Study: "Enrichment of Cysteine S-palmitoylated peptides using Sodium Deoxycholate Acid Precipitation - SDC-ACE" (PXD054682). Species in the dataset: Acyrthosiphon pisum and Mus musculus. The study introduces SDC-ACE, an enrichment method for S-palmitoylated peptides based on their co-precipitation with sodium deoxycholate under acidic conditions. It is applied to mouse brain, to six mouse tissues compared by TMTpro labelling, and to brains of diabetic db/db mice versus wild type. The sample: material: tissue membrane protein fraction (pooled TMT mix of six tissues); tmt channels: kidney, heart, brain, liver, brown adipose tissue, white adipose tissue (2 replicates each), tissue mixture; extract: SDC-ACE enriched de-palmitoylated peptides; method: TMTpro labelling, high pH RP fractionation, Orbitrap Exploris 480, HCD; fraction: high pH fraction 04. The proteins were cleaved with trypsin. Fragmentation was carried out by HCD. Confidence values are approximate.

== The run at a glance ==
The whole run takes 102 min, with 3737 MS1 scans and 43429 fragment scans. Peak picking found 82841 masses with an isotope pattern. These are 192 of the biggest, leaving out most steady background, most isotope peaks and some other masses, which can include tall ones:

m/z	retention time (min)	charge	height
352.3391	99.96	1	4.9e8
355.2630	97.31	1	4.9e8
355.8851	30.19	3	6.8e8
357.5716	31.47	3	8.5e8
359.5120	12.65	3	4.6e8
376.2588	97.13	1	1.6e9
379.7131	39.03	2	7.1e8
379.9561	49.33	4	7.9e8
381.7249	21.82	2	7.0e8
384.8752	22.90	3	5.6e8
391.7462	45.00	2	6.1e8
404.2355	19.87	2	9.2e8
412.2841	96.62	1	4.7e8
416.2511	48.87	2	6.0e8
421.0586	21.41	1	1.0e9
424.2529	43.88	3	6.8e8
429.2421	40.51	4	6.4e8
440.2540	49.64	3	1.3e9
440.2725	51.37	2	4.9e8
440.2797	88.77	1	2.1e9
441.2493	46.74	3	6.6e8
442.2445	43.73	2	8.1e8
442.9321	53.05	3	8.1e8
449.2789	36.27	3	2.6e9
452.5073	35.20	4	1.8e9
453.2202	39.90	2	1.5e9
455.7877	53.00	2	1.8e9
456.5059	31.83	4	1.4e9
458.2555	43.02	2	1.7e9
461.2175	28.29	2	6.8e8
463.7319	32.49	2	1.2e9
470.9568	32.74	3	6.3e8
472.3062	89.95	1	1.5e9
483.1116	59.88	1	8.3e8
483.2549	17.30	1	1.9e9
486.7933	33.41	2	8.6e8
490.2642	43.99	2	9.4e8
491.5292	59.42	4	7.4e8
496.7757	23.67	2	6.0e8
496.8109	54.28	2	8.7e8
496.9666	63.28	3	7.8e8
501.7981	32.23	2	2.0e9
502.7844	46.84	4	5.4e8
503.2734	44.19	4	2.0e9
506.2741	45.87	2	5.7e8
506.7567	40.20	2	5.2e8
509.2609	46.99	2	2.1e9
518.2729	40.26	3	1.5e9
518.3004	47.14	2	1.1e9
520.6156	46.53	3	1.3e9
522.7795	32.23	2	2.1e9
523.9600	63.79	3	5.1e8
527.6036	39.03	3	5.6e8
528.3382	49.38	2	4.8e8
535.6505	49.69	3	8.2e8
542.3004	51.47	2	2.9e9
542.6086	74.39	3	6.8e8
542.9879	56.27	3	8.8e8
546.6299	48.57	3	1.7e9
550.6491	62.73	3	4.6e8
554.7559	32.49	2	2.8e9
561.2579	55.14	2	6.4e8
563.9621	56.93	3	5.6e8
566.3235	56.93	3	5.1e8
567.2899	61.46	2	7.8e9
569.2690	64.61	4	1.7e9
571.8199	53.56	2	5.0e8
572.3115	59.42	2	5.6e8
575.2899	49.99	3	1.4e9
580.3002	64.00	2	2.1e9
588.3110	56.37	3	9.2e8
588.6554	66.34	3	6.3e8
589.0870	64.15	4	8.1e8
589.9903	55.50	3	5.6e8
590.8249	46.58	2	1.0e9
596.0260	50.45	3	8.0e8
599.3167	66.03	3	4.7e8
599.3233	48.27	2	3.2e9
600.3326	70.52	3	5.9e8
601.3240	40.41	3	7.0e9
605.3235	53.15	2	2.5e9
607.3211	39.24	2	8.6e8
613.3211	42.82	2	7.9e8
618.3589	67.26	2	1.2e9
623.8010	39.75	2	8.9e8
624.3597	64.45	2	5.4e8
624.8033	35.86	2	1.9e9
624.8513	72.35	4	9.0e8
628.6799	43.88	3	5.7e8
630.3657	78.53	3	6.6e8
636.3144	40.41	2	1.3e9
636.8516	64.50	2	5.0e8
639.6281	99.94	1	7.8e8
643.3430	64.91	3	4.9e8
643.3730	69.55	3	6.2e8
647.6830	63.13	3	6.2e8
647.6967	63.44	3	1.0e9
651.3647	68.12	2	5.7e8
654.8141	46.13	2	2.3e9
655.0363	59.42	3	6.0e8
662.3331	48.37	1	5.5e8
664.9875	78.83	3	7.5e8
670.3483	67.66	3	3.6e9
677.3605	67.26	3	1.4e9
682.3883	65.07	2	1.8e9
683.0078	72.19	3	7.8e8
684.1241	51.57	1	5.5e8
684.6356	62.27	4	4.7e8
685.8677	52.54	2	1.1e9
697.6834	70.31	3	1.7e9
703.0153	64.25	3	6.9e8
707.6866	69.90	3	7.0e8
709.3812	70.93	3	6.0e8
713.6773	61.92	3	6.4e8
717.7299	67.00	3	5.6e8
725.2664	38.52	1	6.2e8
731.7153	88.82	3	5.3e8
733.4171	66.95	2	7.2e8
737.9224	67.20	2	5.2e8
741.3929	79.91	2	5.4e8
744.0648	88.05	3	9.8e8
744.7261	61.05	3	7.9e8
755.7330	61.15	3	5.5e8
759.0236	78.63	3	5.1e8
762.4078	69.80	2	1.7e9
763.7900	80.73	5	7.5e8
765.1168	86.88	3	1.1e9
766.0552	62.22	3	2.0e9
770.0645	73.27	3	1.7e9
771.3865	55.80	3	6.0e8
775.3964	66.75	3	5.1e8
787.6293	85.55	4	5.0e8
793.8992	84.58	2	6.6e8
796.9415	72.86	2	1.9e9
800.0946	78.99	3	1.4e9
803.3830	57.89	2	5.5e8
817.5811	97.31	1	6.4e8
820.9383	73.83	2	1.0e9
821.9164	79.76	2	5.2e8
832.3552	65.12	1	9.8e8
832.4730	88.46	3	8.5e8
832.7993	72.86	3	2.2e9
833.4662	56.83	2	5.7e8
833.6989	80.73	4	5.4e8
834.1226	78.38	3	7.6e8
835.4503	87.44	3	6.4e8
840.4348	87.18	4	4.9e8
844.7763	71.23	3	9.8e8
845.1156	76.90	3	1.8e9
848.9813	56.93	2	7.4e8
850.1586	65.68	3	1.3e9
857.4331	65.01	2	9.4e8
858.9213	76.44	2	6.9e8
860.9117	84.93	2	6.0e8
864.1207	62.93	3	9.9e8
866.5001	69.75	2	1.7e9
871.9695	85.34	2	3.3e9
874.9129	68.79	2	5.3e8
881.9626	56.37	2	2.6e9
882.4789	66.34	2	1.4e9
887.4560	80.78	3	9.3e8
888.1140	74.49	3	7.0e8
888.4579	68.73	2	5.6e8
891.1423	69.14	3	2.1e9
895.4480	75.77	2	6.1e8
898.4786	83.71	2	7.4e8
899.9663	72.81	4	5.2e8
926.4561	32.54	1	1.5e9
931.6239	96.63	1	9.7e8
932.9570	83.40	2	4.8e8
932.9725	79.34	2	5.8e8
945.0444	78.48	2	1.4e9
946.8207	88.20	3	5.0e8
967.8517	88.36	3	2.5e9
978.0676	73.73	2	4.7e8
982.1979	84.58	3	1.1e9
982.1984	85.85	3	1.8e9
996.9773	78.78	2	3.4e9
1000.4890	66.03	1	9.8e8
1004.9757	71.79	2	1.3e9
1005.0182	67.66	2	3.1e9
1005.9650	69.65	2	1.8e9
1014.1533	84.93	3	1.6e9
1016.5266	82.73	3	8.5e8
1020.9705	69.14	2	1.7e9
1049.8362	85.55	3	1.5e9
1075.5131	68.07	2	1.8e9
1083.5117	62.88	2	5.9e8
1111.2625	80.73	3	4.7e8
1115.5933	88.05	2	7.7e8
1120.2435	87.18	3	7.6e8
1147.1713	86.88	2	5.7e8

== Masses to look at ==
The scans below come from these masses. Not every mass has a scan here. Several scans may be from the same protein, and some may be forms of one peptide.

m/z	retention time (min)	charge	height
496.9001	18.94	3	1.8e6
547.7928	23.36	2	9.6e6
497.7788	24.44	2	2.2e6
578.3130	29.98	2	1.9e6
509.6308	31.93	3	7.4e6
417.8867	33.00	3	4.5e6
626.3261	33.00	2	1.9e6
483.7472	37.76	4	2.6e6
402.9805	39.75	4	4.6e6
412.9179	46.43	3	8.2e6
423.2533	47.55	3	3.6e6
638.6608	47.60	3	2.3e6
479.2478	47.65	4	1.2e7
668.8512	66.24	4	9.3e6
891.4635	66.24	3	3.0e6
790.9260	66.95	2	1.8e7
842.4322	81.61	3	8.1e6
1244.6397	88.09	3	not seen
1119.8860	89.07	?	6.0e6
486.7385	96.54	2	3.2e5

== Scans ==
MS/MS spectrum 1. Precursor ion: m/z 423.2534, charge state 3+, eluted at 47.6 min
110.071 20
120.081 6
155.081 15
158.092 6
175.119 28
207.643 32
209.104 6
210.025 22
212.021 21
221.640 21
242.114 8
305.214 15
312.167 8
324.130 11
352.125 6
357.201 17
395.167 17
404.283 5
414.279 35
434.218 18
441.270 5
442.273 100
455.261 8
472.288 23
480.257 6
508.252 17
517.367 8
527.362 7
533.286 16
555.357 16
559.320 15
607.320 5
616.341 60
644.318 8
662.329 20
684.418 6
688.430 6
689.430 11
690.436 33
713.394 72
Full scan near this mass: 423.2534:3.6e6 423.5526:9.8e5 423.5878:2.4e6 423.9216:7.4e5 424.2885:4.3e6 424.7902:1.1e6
Match: [+304.2071]-HLPGSPSIR
Reliability: 99%
Next best: -
Source protein: Ankyrin-2 (Ank2, Q8C8R3)
Assignments: y1 (175.119) | y4 (472.288) | y5 (559.320) | y6 (616.341) | y7 (713.394) | y7 2+ (357.201) | b1 (442.273) | b1 2+ (221.640) | b2 (555.357) | y1-NH3 (158.092) | y4-NH3 (455.261) | a1 (414.279) | a2 (527.362) | internal PG (155.081) | internal PGS (242.114) | immonium H (110.071) | cleaved tag (305.214)

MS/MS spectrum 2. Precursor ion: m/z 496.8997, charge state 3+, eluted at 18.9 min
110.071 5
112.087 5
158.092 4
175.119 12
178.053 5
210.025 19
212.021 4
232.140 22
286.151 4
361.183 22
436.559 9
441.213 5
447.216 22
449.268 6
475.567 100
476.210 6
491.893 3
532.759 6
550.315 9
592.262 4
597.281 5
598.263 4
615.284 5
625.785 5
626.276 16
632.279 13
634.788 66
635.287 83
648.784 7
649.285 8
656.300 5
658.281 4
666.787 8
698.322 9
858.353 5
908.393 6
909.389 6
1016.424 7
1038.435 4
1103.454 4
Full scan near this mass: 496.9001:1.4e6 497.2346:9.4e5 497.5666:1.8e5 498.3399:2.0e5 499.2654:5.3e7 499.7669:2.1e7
Match: [+304.2071]-SGTC[+57.0215]M[+15.9949]RDEGR
Reliability: 99%
Next best: -
Source protein: Ankyrin-2 (Ank2, Q8C8R3)
Assignments: y1 (175.119) | y2 (232.140) | y3 (361.183) | y4 (476.210) | b2 (449.268) | b3 (550.315) | y1-NH3 (158.092) | y5-NH3 (615.284) | b9-H2O 2+ (648.784) | p-CH4SO 3+ (475.567) | immonium R-NH3 (112.087) | b9-H2O 2+ M+1 (649.285)

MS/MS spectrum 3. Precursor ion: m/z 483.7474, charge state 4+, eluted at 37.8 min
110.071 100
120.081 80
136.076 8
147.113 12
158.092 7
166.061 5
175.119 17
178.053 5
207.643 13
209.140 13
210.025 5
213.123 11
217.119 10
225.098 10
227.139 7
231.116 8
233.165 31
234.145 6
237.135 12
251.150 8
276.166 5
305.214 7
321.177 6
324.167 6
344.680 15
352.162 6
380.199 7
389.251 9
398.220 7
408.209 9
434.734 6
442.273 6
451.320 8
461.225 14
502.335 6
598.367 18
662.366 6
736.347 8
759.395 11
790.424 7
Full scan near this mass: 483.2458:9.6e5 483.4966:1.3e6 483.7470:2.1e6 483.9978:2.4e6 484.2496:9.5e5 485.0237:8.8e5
Match: [+304.2071]-HTTDHPM[+15.9949]QC[+57.0215]ILTR selected as M+2
Reliability: 90%
Next best: [+304.2071]-HTTDHP[+15.9949]MQC[+57.0215]ILTR selected as M+2, probability 5%
Source protein: E3 ubiquitin-protein ligase KCMF1 (Kcmf1, Q80UY2)
Assignments (best match): y1 (175.119) | y2 (276.166) | y3 (389.251) | y4 (502.335) | y5 (662.366) | y6 (790.424) | b1 (442.273) | b4 (759.395) | b4 2+ (380.199) | y1-NH3 (158.092) | immonium H (110.071) | cleaved tag (305.214)

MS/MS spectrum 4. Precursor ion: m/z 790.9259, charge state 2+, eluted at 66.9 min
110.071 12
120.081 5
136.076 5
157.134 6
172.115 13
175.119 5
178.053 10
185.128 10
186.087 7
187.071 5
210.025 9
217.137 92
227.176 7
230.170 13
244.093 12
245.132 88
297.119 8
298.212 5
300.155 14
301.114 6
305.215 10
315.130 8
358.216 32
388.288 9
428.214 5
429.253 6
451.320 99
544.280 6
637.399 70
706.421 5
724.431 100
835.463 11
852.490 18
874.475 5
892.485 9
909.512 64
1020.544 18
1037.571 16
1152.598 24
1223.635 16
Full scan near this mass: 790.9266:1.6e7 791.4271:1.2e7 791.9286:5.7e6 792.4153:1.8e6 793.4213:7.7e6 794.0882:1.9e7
Match: MLLADQGQSWK[+304.2071]
Reliability: 99%
Next best: -
Source protein: Glutathione S-transferase P 1 (Gstp1, P19157) (or a close relative)
Assignments: y1 (451.320) | y2 (637.399) | y3 (724.431) | y4 (852.490) | y5 (909.512) | y6 (1037.571) | y7 (1152.598) | y8 (1223.635) | b2 (245.132) | b3 (358.216) | b4 (429.253) | b5 (544.280) | y3-H2O (706.421) | y4-NH3 (835.463) | y5-NH3 (892.485) | y6-NH3 (1020.544) | a2 (217.137) | internal LA-CO (157.134) | internal LA (185.128) | internal QG (186.087) | internal AD (187.071) | internal LL (227.176) | internal DQ (244.093) | internal LLA (298.212) | internal LAD (300.155) | internal DQG (301.114) | internal ADQ (315.130) | internal LADQ (428.214) | cleaved tag (305.215)

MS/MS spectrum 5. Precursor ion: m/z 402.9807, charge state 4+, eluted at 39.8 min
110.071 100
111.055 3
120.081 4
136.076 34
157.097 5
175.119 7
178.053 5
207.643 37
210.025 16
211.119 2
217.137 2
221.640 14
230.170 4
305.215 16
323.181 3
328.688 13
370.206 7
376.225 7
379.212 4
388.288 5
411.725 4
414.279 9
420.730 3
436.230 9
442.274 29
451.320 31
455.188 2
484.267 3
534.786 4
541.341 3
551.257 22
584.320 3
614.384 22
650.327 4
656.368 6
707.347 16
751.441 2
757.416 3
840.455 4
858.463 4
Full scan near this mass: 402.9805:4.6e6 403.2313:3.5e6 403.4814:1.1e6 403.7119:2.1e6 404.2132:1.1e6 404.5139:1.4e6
Match: [+304.2071]-HVDTTHYK[+304.2071]
Reliability: 99%
Next best: -
Source protein: Aldehyde oxidase 1 (Aox1, O54754)
Assignments: y1 (451.320) | y2 (614.384) | y3 (751.441) | y3 2+ (376.225) | y6 2+ (534.786) | y7 2+ (584.320) | b1 (442.274) | b1 2+ (221.640) | b2 (541.341) | b3 (656.368) | b3 2+ (328.688) | b4 (757.416) | b4 2+ (379.212) | b5 (858.463) | b4-H2O 2+ (370.206) | b5-H2O (840.455) | b5-H2O 2+ (420.730) | a1 (414.279) | internal DTTH (455.188) | immonium H (110.071) | immonium Y (136.076) | cleaved tag (305.215)

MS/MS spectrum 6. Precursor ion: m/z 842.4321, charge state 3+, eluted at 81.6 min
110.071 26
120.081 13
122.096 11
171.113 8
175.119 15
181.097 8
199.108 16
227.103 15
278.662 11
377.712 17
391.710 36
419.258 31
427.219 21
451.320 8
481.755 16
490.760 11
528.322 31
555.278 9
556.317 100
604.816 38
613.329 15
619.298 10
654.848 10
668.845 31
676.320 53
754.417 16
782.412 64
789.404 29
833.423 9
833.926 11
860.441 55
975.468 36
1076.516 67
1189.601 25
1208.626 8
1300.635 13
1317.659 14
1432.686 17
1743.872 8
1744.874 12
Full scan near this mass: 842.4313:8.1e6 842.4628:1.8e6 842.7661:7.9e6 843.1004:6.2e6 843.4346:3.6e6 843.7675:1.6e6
Match: [+304.2071]-NHPEPTLDQLTDALGGNLC[+57.0215]R
Reliability: 99%
Next best: -
Source protein: Aldehyde oxidase 1 (Aox1, O54754)
Assignments: y1 (175.119) | y5 (619.298) | y6 (676.320) | y7 (789.404) | y8 (860.441) | y9 (975.468) | y10 (1076.516) | y11 (1189.601) | y12 (1317.659) | y13 (1432.686) | y16 (1743.872) | b1 (419.258) | b2 (556.317) | b2 2+ (278.662) | b4 (782.412) | b4 2+ (391.710) | b6 2+ (490.760) | b8 (1208.626) | b8 2+ (604.816) | b9 2+ (668.845) | b12 2+ (833.423) | y12-NH3 (1300.635) | b6-H2O 2+ (481.755) | a2 (528.322) | a4 (754.417) | internal LG (171.113) | internal PT-H2O (181.097) | internal PT (199.108) | internal PE (227.103) | internal PTLD (427.219) | internal PTLDQ (555.278) | immonium H (110.071) | b12 2+ M+1 (833.926) | y16 M+1 (1744.874)

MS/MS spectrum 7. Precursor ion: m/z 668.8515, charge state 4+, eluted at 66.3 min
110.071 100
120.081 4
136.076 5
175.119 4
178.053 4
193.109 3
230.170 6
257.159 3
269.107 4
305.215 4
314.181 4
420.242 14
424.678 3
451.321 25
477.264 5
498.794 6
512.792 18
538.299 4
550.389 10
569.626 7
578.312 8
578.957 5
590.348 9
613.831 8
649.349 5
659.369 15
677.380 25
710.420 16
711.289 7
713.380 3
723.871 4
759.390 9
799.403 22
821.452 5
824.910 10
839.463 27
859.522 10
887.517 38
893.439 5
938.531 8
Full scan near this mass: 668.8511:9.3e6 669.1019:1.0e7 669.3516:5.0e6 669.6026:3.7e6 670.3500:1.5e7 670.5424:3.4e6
Match: [+304.2071]-N[+0.9840]GLSPLHMAAQGDHVEC[+57.0215]VK[+304.2071]
Reliability: 99%
Next best: -
Source protein: Ankyrin-2 (Ank2, Q8C8R3)
Assignments: y1 (451.321) | y2 (550.389) | y3 (710.420) | y4 (839.463) | y5 (938.531) | y6 2+ (538.299) | y10 2+ (723.871) | y11 2+ (759.390) | y12 2+ (824.910) | y13 2+ (893.439) | b1 (420.242) | b2 (477.264) | b3 (590.348) | b4 (677.380) | b6 (887.517) | b7 2+ (512.792) | b8 2+ (578.312) | b9 2+ (613.831) | b10 2+ (649.349) | b11 2+ (713.380) | b13 2+ (799.403) | b14 3+ (578.957) | y4-H2O (821.452) | b4-H2O (659.369) | a6 (859.522) | internal HM (269.107) | immonium H (110.071) | cleaved tag (305.215)

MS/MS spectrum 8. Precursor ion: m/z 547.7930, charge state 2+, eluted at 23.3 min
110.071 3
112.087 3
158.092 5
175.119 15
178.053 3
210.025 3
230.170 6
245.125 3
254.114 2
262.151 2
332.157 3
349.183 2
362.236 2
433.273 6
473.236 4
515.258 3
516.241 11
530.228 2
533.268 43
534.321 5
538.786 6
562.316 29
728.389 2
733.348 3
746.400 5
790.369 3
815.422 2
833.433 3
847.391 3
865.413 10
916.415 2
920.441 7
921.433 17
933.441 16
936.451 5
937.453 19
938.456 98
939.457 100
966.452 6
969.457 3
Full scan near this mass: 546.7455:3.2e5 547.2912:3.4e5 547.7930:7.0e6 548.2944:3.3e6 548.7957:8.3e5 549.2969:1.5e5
Match: [+304.2071]-GAEPSSSR
Reliability: 99%
Next best: -
Source protein: TBC1 domain family member 17 (Tbc1d17, Q8BYH7)
Assignments: y1 (175.119) | y2 (262.151) | y3 (349.183) | y5 (533.268) | y7 (733.348) | b1 (362.236) | b2 (433.273) | b3 (562.316) | b5 (746.400) | b6 (833.433) | y1-NH3 (158.092) | y2-NH3 (245.125) | y3-NH3 (332.157) | y5-H2O (515.258) | y5-NH3 (516.241) | b5-H2O (728.389) | b6-H2O (815.422) | a3 (534.321) | p-H2O 2+ (538.786) | immonium R-NH3 (112.087)

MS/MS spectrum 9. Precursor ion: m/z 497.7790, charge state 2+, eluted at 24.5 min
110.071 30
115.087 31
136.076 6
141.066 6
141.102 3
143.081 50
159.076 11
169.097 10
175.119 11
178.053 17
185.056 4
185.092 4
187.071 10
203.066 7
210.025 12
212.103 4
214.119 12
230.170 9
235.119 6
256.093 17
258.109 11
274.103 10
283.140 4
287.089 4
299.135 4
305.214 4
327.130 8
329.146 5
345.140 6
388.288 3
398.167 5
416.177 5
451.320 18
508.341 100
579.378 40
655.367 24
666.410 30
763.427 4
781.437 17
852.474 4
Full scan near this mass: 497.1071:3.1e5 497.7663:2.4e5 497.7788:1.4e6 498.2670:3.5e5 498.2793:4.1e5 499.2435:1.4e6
Match: AAADSAGK[+304.2071]
Reliability: 99%
Next best: -
Source protein: Ankyrin-2 (Ank2, Q8C8R3)
Assignments: y1 (451.320) | y2 (508.341) | y3 (579.378) | y4 (666.410) | y5 (781.437) | y6 (852.474) | b2 (143.081) | b3 (214.119) | b4 (329.146) | b5 (416.177) | y5-H2O (763.427) | b5-H2O (398.167) | a2 (115.087) | internal SA-H2O (141.066) | internal SA (159.076) | internal DS-H2O (185.056) | internal AD (187.071) | internal DS (203.066) | internal ADS-H2O (256.093) | internal AAD (258.109) | internal ADS (274.103) | internal AADS (345.140) | cleaved tag (305.214)

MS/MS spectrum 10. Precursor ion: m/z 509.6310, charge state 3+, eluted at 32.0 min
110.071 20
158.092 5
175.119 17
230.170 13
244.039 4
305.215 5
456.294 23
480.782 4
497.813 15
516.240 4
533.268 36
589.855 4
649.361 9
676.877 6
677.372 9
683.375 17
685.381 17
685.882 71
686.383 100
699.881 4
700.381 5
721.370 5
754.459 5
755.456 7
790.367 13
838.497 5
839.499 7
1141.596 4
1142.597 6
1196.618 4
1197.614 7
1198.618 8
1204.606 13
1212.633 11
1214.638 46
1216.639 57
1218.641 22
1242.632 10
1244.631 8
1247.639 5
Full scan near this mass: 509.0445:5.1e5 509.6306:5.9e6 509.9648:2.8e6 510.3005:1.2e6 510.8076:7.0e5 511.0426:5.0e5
Match: [+304.2071]-K[+304.2071]GAEPSSSR
Reliability: 99%
Next best: -
Source protein: TBC1 domain family member 17 (Tbc1d17, Q8BYH7)
Assignments: y1 (175.119) | y5 (533.268) | y8 (790.367) | b4 2+ (497.813) | b6 2+ (589.855) | y1-NH3 (158.092) | y5-NH3 (516.240) | cleaved tag (305.215)

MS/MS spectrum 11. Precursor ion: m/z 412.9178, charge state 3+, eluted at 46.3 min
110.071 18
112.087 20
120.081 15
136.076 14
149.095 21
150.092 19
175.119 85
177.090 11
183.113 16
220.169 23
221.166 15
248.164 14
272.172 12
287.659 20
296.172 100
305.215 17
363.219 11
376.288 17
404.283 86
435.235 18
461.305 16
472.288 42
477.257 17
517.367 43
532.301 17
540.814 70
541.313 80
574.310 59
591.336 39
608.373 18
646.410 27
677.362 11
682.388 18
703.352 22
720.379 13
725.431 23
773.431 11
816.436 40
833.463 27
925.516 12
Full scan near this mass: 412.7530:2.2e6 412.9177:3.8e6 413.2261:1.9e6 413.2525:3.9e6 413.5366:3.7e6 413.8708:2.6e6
Match: [+304.2071]-VIEPYRR
Reliability: 95%
Next best: -
Source protein: Protein prune homolog 2 (Prune2, Q52KR3)
Assignments: y1 (175.119) | y4 (591.336) | y4 2+ (296.172) | y5 (720.379) | y6 (833.463) | b1 (404.283) | b2 (517.367) | b3 (646.410) | y3-NH3 (477.257) | y4-NH3 (574.310) | y4-NH3 2+ (287.659) | y5-NH3 (703.352) | y6-NH3 (816.436) | a1 (376.288) | immonium R-NH3 (112.087) | immonium Y (136.076) | cleaved tag (305.215)

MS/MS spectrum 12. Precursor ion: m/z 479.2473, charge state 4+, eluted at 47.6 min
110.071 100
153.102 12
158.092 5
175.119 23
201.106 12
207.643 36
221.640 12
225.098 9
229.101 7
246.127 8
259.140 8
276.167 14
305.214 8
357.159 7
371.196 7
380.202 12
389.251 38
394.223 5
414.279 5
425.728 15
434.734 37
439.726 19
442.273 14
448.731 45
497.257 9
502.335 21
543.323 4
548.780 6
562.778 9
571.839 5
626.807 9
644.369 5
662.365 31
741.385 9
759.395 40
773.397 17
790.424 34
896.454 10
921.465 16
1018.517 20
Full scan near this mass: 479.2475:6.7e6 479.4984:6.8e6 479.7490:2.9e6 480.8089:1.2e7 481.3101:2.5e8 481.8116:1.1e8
Match: [+304.2071]-HTTDHPMQC[+57.0215]ILTR
Reliability: 99%
Next best: -
Source protein: E3 ubiquitin-protein ligase KCMF1 (Kcmf1, Q80UY2)
Assignments: y1 (175.119) | y2 (276.167) | y3 (389.251) | y4 (502.335) | y5 (662.365) | y6 (790.424) | y7 (921.465) | y8 (1018.517) | b1 (442.273) | b1 2+ (221.640) | b2 (543.323) | b3 (644.369) | b4 (759.395) | b4 2+ (380.202) | b5 (896.454) | b5 2+ (448.731) | b6 2+ (497.257) | b7 2+ (562.778) | b8 2+ (626.807) | y1-NH3 (158.092) | y2-NH3 (259.140) | y6-NH3 (773.397) | b4-H2O (741.385) | b4-H2O 2+ (371.196) | b5-H2O 2+ (439.726) | a1 (414.279) | internal PM-CO (201.106) | internal PM (229.101) | internal PMQ (357.159) | immonium H (110.071) | cleaved tag (305.214)

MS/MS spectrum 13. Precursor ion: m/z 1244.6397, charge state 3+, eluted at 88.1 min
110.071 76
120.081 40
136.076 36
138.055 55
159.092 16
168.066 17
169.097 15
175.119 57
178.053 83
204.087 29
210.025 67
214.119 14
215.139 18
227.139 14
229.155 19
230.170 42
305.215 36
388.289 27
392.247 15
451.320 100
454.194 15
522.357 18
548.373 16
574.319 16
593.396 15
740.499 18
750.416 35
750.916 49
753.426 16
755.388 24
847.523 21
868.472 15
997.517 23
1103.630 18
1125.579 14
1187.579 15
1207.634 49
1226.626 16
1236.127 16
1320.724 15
Match: [+304.2071]-SYAEIEQTITLDHSEGFSVLPDELC[+57.0215]AAK[+304.2071]
Reliability: 90%
Next best: -
Source protein: Ankyrin-2 (Ank2, Q8C8R3)
Assignments: y1 (451.320) | y2 (522.357) | y3 (593.396) | y4 (753.426) | y8 (1207.634) | y9 (1320.724) | b1 (392.247) | b4 (755.388) | b5 (868.472) | b6 (997.517) | b7 (1125.579) | b8 (1226.626) | immonium H (110.071) | immonium F (120.081) | immonium Y (136.076) | cleaved tag (305.215)

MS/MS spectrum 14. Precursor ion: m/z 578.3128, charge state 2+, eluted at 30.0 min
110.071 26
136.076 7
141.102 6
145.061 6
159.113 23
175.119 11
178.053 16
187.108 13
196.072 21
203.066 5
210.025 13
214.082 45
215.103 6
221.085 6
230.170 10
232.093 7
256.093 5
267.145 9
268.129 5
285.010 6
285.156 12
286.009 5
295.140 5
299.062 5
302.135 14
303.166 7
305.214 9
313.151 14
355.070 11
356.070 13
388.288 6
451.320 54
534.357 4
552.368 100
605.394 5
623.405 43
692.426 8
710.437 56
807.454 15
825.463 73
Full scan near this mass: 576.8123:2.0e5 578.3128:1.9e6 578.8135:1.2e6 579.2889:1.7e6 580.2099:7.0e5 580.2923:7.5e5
Match: GSSVDSATK[+304.2071]
Reliability: 99%
Next best: -
Source protein: Ankyrin-2 (Ank2, Q8C8R3)
Assignments: y1 (451.320) | y2 (552.368) | y3 (623.405) | y4 (710.437) | y5 (825.463) | b2 (145.061) | b3 (232.093) | y2-H2O (534.357) | y3-H2O (605.394) | y4-H2O (692.426) | y5-H2O (807.454) | b3-H2O (214.082) | b4-H2O (313.151) | internal SV-CO (159.113) | internal SV (187.108) | internal DS (203.066) | internal VD (215.103) | internal SVD (302.135) | cleaved tag (305.214)

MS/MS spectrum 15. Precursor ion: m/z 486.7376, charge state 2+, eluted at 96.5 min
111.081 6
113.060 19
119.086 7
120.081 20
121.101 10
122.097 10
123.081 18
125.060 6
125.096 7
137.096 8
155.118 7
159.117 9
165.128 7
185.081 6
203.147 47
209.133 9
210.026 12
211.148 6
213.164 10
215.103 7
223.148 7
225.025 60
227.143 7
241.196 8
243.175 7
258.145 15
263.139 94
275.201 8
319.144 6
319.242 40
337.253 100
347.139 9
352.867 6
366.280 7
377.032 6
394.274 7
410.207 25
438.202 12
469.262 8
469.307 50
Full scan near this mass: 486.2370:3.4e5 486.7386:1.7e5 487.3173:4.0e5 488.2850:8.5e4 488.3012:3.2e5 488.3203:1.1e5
Match: unidentified

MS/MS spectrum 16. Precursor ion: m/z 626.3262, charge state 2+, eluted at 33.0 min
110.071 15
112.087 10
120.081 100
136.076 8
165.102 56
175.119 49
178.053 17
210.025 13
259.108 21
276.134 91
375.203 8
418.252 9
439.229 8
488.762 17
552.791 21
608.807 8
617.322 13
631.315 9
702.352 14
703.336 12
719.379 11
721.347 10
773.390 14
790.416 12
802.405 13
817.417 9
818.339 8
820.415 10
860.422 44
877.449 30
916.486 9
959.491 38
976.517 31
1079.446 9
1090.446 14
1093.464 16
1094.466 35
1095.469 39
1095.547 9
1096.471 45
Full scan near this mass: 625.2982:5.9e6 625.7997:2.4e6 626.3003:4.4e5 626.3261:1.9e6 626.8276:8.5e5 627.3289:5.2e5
Match: FQVSAATESRR
Reliability: 99%
Next best: -
Source protein: Ankyrin-2 (Ank2, Q8C8R3)
Assignments: y1 (175.119) | y3 (418.252) | y6 (719.379) | y7 (790.416) | y8 (877.449) | y8 2+ (439.229) | y9 (976.517) | y9 2+ (488.762) | y10 2+ (552.791) | b2 (276.134) | b3 (375.203) | y5-NH3 (631.315) | y6-NH3 (702.352) | y7-NH3 (773.390) | y8-NH3 (860.422) | y9-NH3 (959.491) | b2-NH3 (259.108) | p-H2O 2+ (617.322) | immonium R-NH3 (112.087) | immonium F (120.081)

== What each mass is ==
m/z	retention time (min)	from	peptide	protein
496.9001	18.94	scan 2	[+304.2071]-SGTC[+57.0215]M[+15.9949]RDEGR	Ank2
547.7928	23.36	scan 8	[+304.2071]-GAEPSSSR	Tbc1d17
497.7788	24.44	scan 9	AAADSAGK[+304.2071]	Ank2
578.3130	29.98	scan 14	GSSVDSATK[+304.2071]	Ank2
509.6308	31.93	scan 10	[+304.2071]-K[+304.2071]GAEPSSSR	Tbc1d17
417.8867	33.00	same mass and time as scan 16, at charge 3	FQVSAATESRR	Ank2
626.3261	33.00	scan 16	FQVSAATESRR	Ank2
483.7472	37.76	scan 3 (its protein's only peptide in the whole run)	[+304.2071]-HTTDHPM[+15.9949]QC[+57.0215]ILTR selected as M+2 (site uncertain)	Kcmf1 (rests on one peptide)
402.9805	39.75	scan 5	[+304.2071]-HVDTTHYK[+304.2071]	Aox1
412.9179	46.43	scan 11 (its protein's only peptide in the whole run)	[+304.2071]-VIEPYRR	Prune2 (rests on one peptide)
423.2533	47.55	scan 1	[+304.2071]-HLPGSPSIR	Ank2
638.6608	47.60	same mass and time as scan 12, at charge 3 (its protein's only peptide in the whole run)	[+304.2071]-HTTDHPMQC[+57.0215]ILTR	Kcmf1 (rests on one peptide)
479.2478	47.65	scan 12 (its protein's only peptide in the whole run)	[+304.2071]-HTTDHPMQC[+57.0215]ILTR	Kcmf1 (rests on one peptide)
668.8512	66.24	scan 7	[+304.2071]-N[+0.9840]GLSPLHMAAQGDHVEC[+57.0215]VK[+304.2071]	Ank2
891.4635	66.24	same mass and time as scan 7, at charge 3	[+304.2071]-N[+0.9840]GLSPLHMAAQGDHVEC[+57.0215]VK[+304.2071]	Ank2
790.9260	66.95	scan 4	MLLADQGQSWK[+304.2071]	Gstp1 (or a close relative)
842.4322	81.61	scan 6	[+304.2071]-NHPEPTLDQLTDALGGNLC[+57.0215]R	Aox1
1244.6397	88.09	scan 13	[+304.2071]-SYAEIEQTITLDHSEGFSVLPDELC[+57.0215]AAK[+304.2071]	Ank2
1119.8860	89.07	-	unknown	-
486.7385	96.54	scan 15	unknown	-

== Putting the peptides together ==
- Scans 1, 2, 7, 9, 13, 14 and 16: 7 peptides of Ankyrin-2 (Ank2, Q8C8R3). These scans cover residues 87-95, 331-349, 587-594, 1535-1544, 1896-1904, 2021-2031 and 3616-3643 of its 3898 residues.
- Scans 5 and 6: 2 peptides of Aldehyde oxidase 1 (Aox1, O54754). These scans cover residues 130-149 and 953-960 of its 1333 residues.
- Scans 8 and 10: 2 peptides of TBC1 domain family member 17 (Tbc1d17, Q8BYH7). These scans cover residues 105-113 of its 645 residues.